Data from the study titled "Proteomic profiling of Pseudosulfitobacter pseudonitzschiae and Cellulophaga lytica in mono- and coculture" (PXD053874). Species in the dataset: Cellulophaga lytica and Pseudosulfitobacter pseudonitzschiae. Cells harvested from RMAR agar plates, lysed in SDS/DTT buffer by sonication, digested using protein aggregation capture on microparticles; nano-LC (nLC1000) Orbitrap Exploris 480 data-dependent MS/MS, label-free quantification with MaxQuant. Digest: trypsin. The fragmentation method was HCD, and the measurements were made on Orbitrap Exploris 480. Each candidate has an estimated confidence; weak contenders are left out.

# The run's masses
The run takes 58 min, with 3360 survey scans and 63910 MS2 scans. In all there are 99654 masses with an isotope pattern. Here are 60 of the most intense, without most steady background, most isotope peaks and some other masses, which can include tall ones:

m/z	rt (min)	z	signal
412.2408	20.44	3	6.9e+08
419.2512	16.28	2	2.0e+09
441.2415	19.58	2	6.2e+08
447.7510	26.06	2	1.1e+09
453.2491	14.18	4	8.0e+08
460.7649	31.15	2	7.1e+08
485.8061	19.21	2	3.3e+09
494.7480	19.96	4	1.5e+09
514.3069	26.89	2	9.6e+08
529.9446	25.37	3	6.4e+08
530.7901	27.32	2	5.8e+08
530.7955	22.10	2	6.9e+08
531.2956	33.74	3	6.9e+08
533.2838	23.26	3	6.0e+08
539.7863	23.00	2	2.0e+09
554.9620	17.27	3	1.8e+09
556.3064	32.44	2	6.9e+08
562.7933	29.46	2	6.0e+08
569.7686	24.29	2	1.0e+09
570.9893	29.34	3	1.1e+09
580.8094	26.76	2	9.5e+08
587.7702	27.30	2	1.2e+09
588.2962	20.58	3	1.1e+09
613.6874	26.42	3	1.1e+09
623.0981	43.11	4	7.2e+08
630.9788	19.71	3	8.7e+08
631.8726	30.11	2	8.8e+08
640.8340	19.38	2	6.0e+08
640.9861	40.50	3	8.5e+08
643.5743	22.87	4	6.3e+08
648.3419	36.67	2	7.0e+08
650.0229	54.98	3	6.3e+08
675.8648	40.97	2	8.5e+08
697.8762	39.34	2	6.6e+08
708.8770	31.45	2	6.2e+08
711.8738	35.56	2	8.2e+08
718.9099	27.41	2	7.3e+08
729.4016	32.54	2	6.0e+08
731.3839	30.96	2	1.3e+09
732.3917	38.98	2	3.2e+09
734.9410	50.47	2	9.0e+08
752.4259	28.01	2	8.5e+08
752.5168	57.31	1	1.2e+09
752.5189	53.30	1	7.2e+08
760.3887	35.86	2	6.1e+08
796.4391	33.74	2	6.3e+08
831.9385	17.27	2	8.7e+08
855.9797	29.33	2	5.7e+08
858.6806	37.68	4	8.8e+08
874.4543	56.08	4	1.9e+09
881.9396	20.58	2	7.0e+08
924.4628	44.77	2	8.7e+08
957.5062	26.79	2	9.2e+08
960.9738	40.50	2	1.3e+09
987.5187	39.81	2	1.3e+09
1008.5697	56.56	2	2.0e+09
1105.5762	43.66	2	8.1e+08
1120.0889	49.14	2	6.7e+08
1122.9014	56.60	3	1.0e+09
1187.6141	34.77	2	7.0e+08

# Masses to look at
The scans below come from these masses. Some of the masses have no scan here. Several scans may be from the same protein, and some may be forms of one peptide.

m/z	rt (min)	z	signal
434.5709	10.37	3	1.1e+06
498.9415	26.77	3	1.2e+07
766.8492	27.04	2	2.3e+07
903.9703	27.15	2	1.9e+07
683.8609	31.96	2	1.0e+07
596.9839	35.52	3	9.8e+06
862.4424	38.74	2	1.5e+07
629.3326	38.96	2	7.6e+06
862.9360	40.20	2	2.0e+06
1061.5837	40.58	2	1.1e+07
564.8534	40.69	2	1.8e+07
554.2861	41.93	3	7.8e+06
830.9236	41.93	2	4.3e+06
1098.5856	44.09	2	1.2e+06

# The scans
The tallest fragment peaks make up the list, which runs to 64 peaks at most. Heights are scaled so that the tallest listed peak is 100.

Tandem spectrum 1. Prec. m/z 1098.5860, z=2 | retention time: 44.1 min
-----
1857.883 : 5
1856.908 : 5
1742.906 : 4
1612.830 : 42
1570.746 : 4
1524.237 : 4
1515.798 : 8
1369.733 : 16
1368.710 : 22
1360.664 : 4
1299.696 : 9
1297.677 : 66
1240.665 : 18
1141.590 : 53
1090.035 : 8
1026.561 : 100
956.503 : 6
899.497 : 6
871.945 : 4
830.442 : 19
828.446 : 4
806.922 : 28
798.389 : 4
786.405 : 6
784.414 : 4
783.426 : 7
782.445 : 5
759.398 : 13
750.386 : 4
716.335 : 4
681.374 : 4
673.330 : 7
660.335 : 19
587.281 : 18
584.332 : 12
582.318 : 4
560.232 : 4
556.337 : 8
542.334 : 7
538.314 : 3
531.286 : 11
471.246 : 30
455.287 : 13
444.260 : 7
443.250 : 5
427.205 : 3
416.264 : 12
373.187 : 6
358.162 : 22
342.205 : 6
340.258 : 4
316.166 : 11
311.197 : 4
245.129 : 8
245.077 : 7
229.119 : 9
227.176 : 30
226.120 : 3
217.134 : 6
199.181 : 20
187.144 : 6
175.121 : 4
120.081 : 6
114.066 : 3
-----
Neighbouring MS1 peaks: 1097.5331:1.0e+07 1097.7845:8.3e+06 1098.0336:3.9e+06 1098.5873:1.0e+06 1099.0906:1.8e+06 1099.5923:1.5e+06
Fragment ions:
- y(1) +R, 175.121
- y(3) +IQ, 416.264
- y(4) +D, 531.286
- y(5) +E, 660.335
- y(6) +V, 759.398
- y(7) +A, 830.442
- y(9) +PV, 1026.561
- y(10) +D, 1141.590
- y(11) +V, 1240.665
- y(12) +G, 1297.677
- y(13) +A, 1368.710
- y(14) +F, 1515.798
- y(15) +P, 1612.830
- y(15)^2, 806.922
- y(17) +DE, 1856.908
- b(2) +IL, 227.176
- b(3) +L, 340.258
- b(4) +D, 455.287
- b(5) +E, 584.332
- b(6) +P, 681.374
- b(7) +F, 828.446
- b(8) +A, 899.497
- b(9) +G, 956.503
- a(2), 199.181
- a(5), 556.337
- PF-CO internal, 217.134
- LD internal, 229.119
- DE internal, 245.077
- PF internal, 245.129
- PFA internal, 316.166
- LLD internal, 342.205
- LDE internal, 358.162
- PFAG internal, 373.187
- LLDE internal, 471.246
- PFAGVD internal, 587.281
- imm(F), 120.081
Peptide call: ILLDEPFAGVDPVAVEDIQR
Chance of being right: 0.99
From: Fe(3+)-transporting ATPase (Celly_0034, F0RFC7)

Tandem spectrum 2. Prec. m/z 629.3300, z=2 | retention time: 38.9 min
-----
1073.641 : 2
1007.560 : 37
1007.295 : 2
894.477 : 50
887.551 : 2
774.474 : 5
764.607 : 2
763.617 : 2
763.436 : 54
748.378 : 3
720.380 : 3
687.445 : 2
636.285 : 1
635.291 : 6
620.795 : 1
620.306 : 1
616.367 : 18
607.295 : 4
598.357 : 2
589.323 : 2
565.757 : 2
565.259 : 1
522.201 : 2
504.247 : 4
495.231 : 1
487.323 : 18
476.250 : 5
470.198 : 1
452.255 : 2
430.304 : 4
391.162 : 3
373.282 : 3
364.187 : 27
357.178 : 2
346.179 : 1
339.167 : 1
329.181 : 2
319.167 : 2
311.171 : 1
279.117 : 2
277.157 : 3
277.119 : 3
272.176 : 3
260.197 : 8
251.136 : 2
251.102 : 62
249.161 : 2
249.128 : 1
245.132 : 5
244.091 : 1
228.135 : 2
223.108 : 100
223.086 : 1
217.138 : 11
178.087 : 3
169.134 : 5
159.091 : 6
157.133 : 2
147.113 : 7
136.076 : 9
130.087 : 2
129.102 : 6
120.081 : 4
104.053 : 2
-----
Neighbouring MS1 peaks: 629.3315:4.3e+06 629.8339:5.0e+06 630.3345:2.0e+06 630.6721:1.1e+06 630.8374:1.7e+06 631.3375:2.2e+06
Fragment ions:
- y(1) +K, 147.113
- y(2) +L, 260.197
- y(3) +I, 373.282
- y(4) +G, 430.304
- y(5) +G, 487.323
- y(6) +E, 616.367
- y(7) +F, 763.436
- y(8) +M, 894.477
- y(9) +L, 1007.560
- b(2) +SY, 251.102
- b(3) +L, 364.187
- b(4) +M, 495.231
- y(1)-H2O, 129.102
- y(1)-NH3, 130.087
- y(6)-H2O, 598.357
- b(3)-H2O, 346.179
- a(2), 223.108
- LM-CO internal, 217.138
- GGI internal, 228.135
- EGG internal, 244.091
- LM internal, 245.132
- YL-CO internal, 249.161
- FE internal, 277.119
- YL internal, 277.157
- MF internal, 279.117
- EGGI internal, 357.178
- FEGG internal, 391.162
- imm(M), 104.053
- imm(F), 120.081
- imm(Y), 136.076
Peptide call: SYLMFEGGILK
Chance of being right: 0.99
From: Fe(3+)-transporting ATPase (Celly_0034, F0RFC7)

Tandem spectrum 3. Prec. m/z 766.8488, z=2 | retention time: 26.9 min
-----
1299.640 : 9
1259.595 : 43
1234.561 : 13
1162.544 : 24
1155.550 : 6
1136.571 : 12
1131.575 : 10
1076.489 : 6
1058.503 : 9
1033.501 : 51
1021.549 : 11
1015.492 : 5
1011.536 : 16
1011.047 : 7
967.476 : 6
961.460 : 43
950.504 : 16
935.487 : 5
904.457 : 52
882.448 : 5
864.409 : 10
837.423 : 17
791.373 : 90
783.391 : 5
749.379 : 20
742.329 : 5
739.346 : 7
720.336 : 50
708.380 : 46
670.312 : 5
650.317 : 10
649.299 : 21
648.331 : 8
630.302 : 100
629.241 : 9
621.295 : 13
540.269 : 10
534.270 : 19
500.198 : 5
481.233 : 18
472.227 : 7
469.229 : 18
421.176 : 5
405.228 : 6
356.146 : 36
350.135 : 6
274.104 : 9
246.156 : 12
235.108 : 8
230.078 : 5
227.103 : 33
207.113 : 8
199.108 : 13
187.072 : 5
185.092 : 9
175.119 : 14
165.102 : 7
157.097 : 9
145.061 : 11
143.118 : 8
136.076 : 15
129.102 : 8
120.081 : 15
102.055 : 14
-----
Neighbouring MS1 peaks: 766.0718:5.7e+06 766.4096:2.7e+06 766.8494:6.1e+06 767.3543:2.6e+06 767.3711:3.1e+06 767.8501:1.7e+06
Fragment ions:
- y(1) +R, 175.119
- y(3) +MV, 405.228
- y(4) +E, 534.270
- y(5) +D, 649.299
- y(6) +A, 720.336
- y(7) +A, 791.373
- y(8) +L, 904.457
- y(9) +E, 1033.501
- y(10) +E, 1162.544
- y(11) +P, 1259.595
- y(11)^2, 630.302
- b(2) +SG, 145.061
- b(3) +E, 274.104
- b(5) +PE, 500.198
- b(6) +E, 629.241
- b(7) +L, 742.329
- y(9)-H2O, 1015.492
- y(11)-H2O^2, 621.295
- GE internal, 187.072
- EP-CO internal, 199.108
- EP internal, 227.103
- EPE internal, 356.146
- PEEL internal, 469.229
- PEELA internal, 540.269
- imm(E), 102.055
Peptide call: SGEPEELAADEMVR
Chance of being right: 0.99
From: Fe(3+)-transporting ATPase (Celly_0034, F0RFC7)

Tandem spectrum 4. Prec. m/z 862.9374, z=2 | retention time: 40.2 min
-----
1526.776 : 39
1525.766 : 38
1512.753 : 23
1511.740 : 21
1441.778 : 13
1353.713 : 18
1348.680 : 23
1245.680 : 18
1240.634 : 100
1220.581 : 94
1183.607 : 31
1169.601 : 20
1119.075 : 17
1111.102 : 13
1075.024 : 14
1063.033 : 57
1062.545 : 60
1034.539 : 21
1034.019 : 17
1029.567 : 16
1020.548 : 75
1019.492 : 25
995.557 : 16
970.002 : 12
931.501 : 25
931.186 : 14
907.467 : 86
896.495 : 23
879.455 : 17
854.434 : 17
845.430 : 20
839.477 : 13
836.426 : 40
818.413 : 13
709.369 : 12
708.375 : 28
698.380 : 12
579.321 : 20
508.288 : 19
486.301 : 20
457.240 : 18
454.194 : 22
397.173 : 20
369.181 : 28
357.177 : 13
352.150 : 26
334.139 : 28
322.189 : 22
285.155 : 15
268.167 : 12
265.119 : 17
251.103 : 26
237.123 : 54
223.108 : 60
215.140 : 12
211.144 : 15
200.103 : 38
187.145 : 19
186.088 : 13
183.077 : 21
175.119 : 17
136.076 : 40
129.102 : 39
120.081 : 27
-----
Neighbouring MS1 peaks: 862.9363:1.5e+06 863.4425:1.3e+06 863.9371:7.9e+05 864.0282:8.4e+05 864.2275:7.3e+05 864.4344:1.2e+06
Fragment ions:
- y(1) +R, 175.119
- y(2) +F, 322.189
- y(4) +SV, 508.288
- y(5) +A, 579.321
- y(6) +E, 708.375
- y(7) +Q, 836.426
- y(8) +A, 907.467
- y(9) +L, 1020.548
- y(10) +Y, 1183.607
- y(11) +G, 1240.634
- y(12) +I, 1353.713
- y(14) +N[Deamidated]G, 1525.766
- b(2) +AQ, 200.103
- b(8), 818.413
- b(2)-NH3, 183.077
- imm(F), 120.081
- imm(Y), 136.076
- y(14) 13C, 1526.776
Peptide call: AQN[Deamidated]GIGYLAQEASVFR
Chance of being right: 0.98
From: Fe(3+)-transporting ATPase (Celly_0034, F0RFC7)

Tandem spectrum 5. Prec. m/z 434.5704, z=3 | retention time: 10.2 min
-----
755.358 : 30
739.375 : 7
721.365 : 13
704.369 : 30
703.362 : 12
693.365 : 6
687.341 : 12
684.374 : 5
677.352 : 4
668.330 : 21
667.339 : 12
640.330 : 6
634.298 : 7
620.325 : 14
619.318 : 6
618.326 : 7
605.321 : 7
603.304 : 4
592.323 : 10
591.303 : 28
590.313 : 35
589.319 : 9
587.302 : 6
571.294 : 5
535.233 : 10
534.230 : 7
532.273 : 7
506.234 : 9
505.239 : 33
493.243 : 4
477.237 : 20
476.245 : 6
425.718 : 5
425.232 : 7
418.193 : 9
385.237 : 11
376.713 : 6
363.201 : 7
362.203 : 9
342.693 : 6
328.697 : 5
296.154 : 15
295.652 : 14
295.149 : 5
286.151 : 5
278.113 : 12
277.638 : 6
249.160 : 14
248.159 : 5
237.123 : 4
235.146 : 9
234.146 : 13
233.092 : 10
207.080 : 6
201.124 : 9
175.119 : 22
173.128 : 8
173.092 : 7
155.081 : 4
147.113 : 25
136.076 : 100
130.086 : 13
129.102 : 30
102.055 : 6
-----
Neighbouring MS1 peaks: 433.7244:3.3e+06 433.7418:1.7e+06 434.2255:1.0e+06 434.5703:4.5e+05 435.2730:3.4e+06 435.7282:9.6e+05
Fragment ions:
- y(1) +R, 175.119
- y(5), 505.239
- y(6) +L, 618.326
- y(11)^2, 587.302
- b(5), 571.294
- b(5)^2, 286.151
- b(6) +L, 684.374
- b(6)^2, 342.693
- b(5)-NH3^2, 277.638
- imm(E), 102.055
Peptide call: KNRGDLLSGGER
Chance of being right: 0.90
From: Fe(3+)-transporting ATPase (Celly_0034, F0RFC7)

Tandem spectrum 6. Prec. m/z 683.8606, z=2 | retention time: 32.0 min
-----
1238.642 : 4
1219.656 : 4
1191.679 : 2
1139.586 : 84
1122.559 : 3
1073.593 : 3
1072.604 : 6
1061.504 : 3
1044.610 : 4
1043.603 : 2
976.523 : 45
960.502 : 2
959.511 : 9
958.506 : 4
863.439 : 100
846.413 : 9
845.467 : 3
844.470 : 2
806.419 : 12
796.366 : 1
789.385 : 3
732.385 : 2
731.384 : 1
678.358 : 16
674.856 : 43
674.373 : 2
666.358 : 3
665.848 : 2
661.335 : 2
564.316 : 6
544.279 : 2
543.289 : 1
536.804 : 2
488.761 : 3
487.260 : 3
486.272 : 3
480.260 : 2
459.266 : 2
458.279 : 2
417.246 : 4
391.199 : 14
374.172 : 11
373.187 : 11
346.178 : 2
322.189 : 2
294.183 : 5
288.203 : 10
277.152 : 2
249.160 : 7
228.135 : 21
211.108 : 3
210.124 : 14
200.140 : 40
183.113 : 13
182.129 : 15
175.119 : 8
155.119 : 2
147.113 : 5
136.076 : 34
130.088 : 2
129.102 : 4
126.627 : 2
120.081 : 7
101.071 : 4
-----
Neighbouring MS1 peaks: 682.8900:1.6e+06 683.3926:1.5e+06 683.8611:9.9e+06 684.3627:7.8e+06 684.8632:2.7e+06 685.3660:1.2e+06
Fragment ions:
- y(1) +R, 175.119
- y(2) +L, 288.203
- y(3) +E, 417.246
- y(4) +F, 564.316
- y(5) +N, 678.358
- y(6) +Q, 806.419
- y(7) +G, 863.439
- y(8) +L, 976.523
- y(8)^2, 488.761
- y(9) +Y, 1139.586
- b(2) +QV, 228.135
- b(3) +Y, 391.199
- y(5)-NH3, 661.335
- y(6)-NH3, 789.385
- y(7)-NH3, 846.413
- y(8)-H2O, 958.506
- y(9)-NH3, 1122.559
- b(2)-H2O, 210.124
- b(2)-NH3, 211.108
- b(3)-H2O, 373.187
- b(3)-NH3, 374.172
- b(4)-H2O, 486.272
- b(4)-NH3, 487.260
- b(5)-H2O, 543.289
- b(5)-NH3, 544.279
- b(9)-H2O, 1061.504
- a(1), 101.071
- a(2), 200.140
- precursor-H2O^2, 674.856
- imm(F), 120.081
- imm(Y), 136.076
Peptide call: QVYLGQNFELR
Chance of being right: 0.99
From: Fe(3+)-transporting ATPase (Celly_0034, F0RFC7)

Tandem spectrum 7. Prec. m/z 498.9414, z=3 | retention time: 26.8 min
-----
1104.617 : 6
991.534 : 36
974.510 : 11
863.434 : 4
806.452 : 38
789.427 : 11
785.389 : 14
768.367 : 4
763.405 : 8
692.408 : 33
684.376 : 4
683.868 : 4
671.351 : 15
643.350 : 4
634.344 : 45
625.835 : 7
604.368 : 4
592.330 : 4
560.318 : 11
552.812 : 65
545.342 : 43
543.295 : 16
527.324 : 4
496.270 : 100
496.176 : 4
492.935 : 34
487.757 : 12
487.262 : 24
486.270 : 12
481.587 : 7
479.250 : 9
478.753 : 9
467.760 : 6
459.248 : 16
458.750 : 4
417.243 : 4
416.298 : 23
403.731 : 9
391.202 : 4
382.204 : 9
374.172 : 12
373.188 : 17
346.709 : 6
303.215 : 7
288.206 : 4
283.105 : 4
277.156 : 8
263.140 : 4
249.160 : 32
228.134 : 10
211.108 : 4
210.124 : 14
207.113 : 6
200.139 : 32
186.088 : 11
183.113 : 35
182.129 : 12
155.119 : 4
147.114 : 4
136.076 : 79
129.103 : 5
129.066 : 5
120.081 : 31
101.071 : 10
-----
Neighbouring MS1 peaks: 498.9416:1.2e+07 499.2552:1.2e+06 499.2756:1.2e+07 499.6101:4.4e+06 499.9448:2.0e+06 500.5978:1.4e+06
Relative to scan 6, this peptide measures about 128.10 Da heavier. Recurring here: scan 6's b(2) and b(3). Shifted by that mass: scan 6's y(1) to 303.215 (y(2) here), y(2) to 416.298 (y(3) here), y(3) to 545.342 (y(4) here), y(4) to 692.408 (y(5) here), y(5) to 806.452 (y(6) here).
Fragment ions:
- y(1) +K, 147.114
- y(2) +R, 303.215
- y(3) +L, 416.298
- y(4) +E, 545.342
- y(5) +F, 692.408
- y(5)^2, 346.709
- y(6) +N, 806.452
- y(6)^2, 403.731
- y(7)^2 +Q, 467.760
- y(8) +G, 991.534
- y(8)^2, 496.270
- y(9) +L, 1104.617
- y(9)^2, 552.812
- y(10)^2 +Y, 634.344
- b(2) +QV, 228.134
- b(3) +Y, 391.202
- y(1)-H2O, 129.103
- y(6)-NH3, 789.427
- y(7)-H2O^2, 458.750
- y(7)-NH3^2, 459.248
- y(8)-NH3, 974.510
- y(8)-NH3^2, 487.757
- y(10)-NH3^2, 625.835
- b(2)-H2O, 210.124
- b(2)-NH3, 211.108
- b(3)-H2O, 373.188
- b(3)-NH3, 374.172
- b(4)-H2O, 486.270
- b(5)-H2O, 543.295
- b(6)-H2O, 671.351
- b(7)-H2O, 785.389
- a(1), 101.071
- a(2), 200.139
- precursor-H2O^3, 492.935
- GQ internal, 186.088
- YL-CO internal, 249.160
- VY internal, 263.140
- YL internal, 277.156
- imm(F), 120.081
- imm(Y), 136.076
Peptide call: QVYLGQNFELRK
Chance of being right: 0.99
From: Fe(3+)-transporting ATPase (Celly_0034, F0RFC7)

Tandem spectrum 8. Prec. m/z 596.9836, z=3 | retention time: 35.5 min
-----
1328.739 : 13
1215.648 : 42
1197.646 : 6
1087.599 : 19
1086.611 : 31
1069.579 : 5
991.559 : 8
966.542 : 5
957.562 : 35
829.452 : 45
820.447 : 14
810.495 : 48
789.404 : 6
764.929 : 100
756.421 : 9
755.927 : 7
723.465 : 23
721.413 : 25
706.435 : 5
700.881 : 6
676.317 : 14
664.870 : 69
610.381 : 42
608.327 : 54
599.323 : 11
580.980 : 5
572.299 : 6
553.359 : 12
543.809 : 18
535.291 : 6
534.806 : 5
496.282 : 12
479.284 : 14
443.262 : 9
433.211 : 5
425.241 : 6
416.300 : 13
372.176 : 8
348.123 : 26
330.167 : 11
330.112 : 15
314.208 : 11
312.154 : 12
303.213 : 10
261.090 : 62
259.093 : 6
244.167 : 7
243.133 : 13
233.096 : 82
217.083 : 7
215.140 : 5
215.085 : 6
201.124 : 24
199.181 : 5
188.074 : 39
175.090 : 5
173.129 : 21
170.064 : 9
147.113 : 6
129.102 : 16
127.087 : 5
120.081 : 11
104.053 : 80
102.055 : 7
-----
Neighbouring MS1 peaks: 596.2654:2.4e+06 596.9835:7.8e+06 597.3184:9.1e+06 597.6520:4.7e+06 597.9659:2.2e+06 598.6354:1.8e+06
Fragment ions:
- y(1) +K, 147.113
- y(2) +R, 303.213
- y(3) +I, 416.300
- y(4) +H, 553.359
- y(5) +G, 610.381
- y(6) +L, 723.465
- y(7) +S, 810.495
- y(8) +F, 957.562
- y(8)^2, 479.284
- y(9) +E, 1086.611
- y(9)^2, 543.809
- y(10) +E, 1215.648
- y(10)^2, 608.327
- y(11) +I, 1328.739
- y(11)^2, 664.870
- y(12)^2 +L, 721.413
- y(13)^2 +S, 764.929
- y(14)^2 +E, 829.452
- b(2) +ME, 261.090
- b(3) +S, 348.123
- y(1)-H2O, 129.102
- y(6)-NH3, 706.435
- y(9)-NH3, 1069.579
- y(9)-H2O^2, 534.806
- y(9)-NH3^2, 535.291
- y(10)-H2O, 1197.646
- y(10)-H2O^2, 599.323
- y(13)-H2O^2, 755.927
- y(13)-NH3^2, 756.421
- y(14)-H2O^2, 820.447
- b(3)-H2O, 330.112
- a(2), 233.096
- SL-CO internal, 173.129
- SL internal, 201.124
- IE-CO internal, 215.140
- ES internal, 217.083
- IE internal, 243.133
- EE internal, 259.093
- ESL-H2O internal, 312.154
- SLI internal, 314.208
- ESL internal, 330.167
- IEE internal, 372.176
- imm(E), 102.055
- imm(M), 104.053
- imm(F), 120.081
Peptide call: MESLIEEFSLGHIRK
Chance of being right: 0.99
From: Fe(3+)-transporting ATPase (Celly_0034, F0RFC7)

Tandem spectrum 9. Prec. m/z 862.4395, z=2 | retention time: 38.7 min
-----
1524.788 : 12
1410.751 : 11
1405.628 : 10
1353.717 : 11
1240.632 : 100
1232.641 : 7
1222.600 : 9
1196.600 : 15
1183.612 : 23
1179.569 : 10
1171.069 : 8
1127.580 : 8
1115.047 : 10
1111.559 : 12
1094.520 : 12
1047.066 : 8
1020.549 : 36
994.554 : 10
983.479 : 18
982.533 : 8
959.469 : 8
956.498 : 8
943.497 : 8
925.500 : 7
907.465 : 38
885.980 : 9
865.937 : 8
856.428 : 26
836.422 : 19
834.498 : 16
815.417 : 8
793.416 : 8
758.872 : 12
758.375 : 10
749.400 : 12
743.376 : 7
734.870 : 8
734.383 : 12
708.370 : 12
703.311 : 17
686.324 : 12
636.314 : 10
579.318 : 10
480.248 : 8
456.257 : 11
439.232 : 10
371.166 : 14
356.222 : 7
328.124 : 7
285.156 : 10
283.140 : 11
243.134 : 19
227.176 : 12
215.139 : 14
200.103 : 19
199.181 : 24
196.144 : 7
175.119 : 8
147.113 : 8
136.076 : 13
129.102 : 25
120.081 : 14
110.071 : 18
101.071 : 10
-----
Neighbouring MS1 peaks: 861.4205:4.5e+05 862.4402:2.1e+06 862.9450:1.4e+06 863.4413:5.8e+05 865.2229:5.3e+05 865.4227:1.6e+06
Against scan 4, the neutral mass is about 1.00 Da lighter. Shared peaks include that scan's y(5), y(6), y(7), y(8), y(9), y(10), y(11) and y(12). Shifted by that mass: that scan's y(14) to 1524.788.
Fragment ions:
- y(1) +R, 175.119
- y(5), 579.318
- y(6) +E, 708.370
- y(7) +Q, 836.422
- y(8) +A, 907.465
- y(9) +L, 1020.549
- y(10) +Y, 1183.612
- y(11) +G, 1240.632
- y(12) +I, 1353.717
- y(13) +G, 1410.751
- y(14) +N, 1524.788
- b(2) +AQ, 200.103
- b(4) +NG, 371.166
- b(7)-H2O, 686.324
- NGI internal, 285.156
- imm(Q), 101.071
- imm(F), 120.081
- imm(Y), 136.076
Peptide call: AQNGIGYLAQEASVFR
Chance of being right: 0.90
From: Fe(3+)-transporting ATPase (Celly_0034, F0RFC7)

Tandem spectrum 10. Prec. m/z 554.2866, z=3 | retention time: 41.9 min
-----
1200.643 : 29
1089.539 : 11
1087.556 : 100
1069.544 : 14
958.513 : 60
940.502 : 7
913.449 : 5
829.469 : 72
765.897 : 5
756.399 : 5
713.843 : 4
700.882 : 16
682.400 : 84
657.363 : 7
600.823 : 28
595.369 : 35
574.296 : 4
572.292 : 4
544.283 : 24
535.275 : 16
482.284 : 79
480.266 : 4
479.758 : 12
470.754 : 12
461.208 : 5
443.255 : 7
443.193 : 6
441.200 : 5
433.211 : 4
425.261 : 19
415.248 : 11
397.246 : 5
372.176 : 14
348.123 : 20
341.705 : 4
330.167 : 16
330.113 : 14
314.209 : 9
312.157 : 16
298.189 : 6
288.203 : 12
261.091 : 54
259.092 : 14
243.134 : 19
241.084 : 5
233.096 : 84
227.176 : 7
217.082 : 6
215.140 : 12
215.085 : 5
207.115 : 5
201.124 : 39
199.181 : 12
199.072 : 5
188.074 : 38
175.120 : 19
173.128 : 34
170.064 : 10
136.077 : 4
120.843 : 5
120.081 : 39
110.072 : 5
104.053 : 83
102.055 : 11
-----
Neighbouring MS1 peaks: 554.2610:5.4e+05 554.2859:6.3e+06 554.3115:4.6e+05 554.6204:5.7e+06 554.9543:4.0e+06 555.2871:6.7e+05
Against scan 8, the neutral mass is about 128.09 Da lighter. The peaks in common include scan 8's b(2) and b(3). Shifted by that mass: scan 8's y(2) to 175.120 (y(1) here), y(3) to 288.203 (y(2) here), y(4) to 425.261 (y(3) here), y(5) to 482.284 (y(4) here), y(6) to 595.369 (y(5) here).
Fragment ions:
- y(1) +R, 175.120
- y(2) +I, 288.203
- y(3) +H, 425.261
- y(4) +G, 482.284
- y(5) +L, 595.369
- y(5)^2, 298.189
- y(6) +S, 682.400
- y(6)^2, 341.705
- y(7) +F, 829.469
- y(8) +E, 958.513
- y(8)^2, 479.758
- y(9) +E, 1087.556
- y(9)^2, 544.283
- y(10) +I, 1200.643
- y(10)^2, 600.823
- y(11)^2 +L, 657.363
- y(12)^2 +S, 700.882
- b(2) +ME, 261.091
- b(3) +S, 348.123
- b(4) +L, 461.208
- b(5) +I, 574.296
- y(8)-H2O, 940.502
- y(8)-H2O^2, 470.754
- y(9)-H2O, 1069.544
- y(9)-H2O^2, 535.275
- y(13)-H2O^2, 756.399
- b(3)-H2O, 330.113
- b(4)-H2O, 443.193
- a(2), 233.096
- a(4), 433.211
- SL-CO internal, 173.128
- ES-H2O internal, 199.072
- LI-CO internal, 199.181
- SL internal, 201.124
- IE-CO internal, 215.140
- ES internal, 217.082
- LI internal, 227.176
- EE-H2O internal, 241.084
- IE internal, 243.134
- EE internal, 259.092
- ESL-H2O internal, 312.157
- SLI internal, 314.209
- ESL internal, 330.167
- IEE internal, 372.176
- imm(E), 102.055
- imm(M), 104.053
- imm(H), 110.072
- imm(F), 120.081
Peptide call: MESLIEEFSLGHIR
Chance of being right: 0.99
From: Fe(3+)-transporting ATPase (Celly_0034, F0RFC7)

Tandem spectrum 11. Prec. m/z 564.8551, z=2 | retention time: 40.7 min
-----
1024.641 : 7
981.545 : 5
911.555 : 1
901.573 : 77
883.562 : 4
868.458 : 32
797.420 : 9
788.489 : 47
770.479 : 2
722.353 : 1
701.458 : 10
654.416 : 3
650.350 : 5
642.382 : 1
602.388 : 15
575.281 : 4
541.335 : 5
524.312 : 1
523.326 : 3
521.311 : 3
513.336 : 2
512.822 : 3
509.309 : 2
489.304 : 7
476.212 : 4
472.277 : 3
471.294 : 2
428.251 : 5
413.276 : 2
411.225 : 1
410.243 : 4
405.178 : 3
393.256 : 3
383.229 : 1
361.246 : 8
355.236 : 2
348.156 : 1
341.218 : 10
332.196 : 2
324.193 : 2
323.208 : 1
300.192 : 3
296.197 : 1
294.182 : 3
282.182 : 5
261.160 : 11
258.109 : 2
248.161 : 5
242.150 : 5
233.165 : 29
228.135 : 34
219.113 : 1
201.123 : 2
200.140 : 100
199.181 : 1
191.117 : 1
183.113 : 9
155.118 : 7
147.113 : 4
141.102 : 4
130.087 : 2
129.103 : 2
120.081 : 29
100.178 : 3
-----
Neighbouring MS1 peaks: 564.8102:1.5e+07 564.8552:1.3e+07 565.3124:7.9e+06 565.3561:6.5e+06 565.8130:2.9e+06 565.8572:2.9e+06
Fragment ions:
- y(1) +K, 147.113
- y(2) +T, 248.161
- y(3) +L, 361.246
- y(4) +Q, 489.304
- y(5) +L, 602.388
- y(6) +V, 701.458
- y(7) +S, 788.489
- y(8) +L, 901.573
- b(2) +NI, 228.135
- b(3) +L, 341.218
- b(4) +S, 428.251
- y(1)-H2O, 129.103
- y(1)-NH3, 130.087
- y(4)-H2O, 471.294
- y(4)-NH3, 472.277
- y(7)-H2O, 770.479
- y(8)-H2O, 883.562
- b(3)-H2O, 323.208
- b(3)-NH3, 324.193
- b(4)-H2O, 410.243
- b(4)-NH3, 411.225
- b(5)-H2O, 509.309
- a(2), 200.140
- LS-H2O internal, 183.113
- LS internal, 201.123
- LQ internal, 242.150
- LSV-H2O internal, 282.182
- LSV internal, 300.192
- LQL internal, 355.236
- ILSV internal, 413.276
Peptide call: NILSVLQLTK
Chance of being right: 0.99
From: Fe(3+)-transporting ATPase (Celly_0034, F0RFC7)
Probably mixed in: FLAFEQVFK (2+, m/z 564.81): b(2) 261.160, y(2) 294.182, b(3) 332.196, y(4) 521.311, y(5) 650.350, y(6) 797.420, y(7) 868.458, y(8) 981.545

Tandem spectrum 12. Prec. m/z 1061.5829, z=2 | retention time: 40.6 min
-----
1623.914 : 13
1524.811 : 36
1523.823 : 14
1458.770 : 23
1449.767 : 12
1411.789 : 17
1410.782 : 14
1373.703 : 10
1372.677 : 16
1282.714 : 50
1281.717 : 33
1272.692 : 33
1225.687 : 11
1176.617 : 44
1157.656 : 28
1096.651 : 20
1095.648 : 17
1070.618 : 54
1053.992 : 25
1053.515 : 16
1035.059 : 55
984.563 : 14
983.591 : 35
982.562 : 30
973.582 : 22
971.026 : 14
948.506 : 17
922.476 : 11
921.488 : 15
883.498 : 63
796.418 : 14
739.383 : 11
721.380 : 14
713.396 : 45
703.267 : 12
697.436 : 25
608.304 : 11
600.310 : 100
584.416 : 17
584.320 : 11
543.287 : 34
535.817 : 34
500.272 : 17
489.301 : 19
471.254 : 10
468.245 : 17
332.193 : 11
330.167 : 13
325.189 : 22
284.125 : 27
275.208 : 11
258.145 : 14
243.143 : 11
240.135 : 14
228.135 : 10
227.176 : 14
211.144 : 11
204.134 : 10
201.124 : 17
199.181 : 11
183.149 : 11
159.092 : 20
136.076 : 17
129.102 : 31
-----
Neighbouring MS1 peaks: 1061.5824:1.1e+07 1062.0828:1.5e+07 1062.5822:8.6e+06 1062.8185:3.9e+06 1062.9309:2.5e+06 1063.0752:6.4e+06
Fragment ions:
- y(2) +GK, 204.134
- y(4) +GA, 332.193
- y(6) +PN, 543.287
- y(7) +G, 600.310
- y(10) +GLL, 883.498
- y(11) +V, 982.562
- y(12) +I, 1095.648
- y(14) +GE, 1281.717
- y(16) +NQ, 1523.823
- b(3) +GIS, 258.145
- b(5) +LE, 500.272
- y(1)-H2O, 129.102
- b(3)-H2O, 240.135
- SLE internal, 330.167
- y(12) 13C, 1096.651
- y(14) 13C, 1282.714
Peptide call: GISLEVNQGEIVGLLGPNGAGK
Chance of being right: 0.99
From: Fe(3+)-transporting ATPase (Celly_0034, F0RFC7)

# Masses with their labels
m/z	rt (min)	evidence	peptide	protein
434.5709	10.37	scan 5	KNRGDLLSGGER	Fe(3+)-transporting ATPase (F0RFC7)
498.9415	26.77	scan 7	QVYLGQNFELRK	Fe(3+)-transporting ATPase (F0RFC7)
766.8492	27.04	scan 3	SGEPEELAADEMVR	Fe(3+)-transporting ATPase (F0RFC7)
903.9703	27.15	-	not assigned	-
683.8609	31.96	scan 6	QVYLGQNFELR	Fe(3+)-transporting ATPase (F0RFC7)
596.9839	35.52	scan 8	MESLIEEFSLGHIRK	Fe(3+)-transporting ATPase (F0RFC7)
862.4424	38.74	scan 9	AQNGIGYLAQEASVFR	Fe(3+)-transporting ATPase (F0RFC7)
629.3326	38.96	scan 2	SYLMFEGGILK	Fe(3+)-transporting ATPase (F0RFC7)
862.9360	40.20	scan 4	AQN[Deamidated]GIGYLAQEASVFR	Fe(3+)-transporting ATPase (F0RFC7)
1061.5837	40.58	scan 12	GISLEVNQGEIVGLLGPNGAGK	Fe(3+)-transporting ATPase (F0RFC7)
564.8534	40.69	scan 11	NILSVLQLTK	Fe(3+)-transporting ATPase (F0RFC7)
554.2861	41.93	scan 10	MESLIEEFSLGHIR	Fe(3+)-transporting ATPase (F0RFC7)
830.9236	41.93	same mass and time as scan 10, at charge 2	MESLIEEFSLGHIR	Fe(3+)-transporting ATPase (F0RFC7)
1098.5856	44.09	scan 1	ILLDEPFAGVDPVAVEDIQR	Fe(3+)-transporting ATPase (F0RFC7)

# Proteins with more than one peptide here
- Scans 1, 2, 3, 4, 5, 6, 7, 8, 9, 10, 11 and 12: 11 peptides of Fe(3+)-transporting ATPase (Celly_0034, F0RFC7). These scans cover residues 23-44, 78-93, 100-109, 119-144, 160-179 and 208-244 of its 249 residues.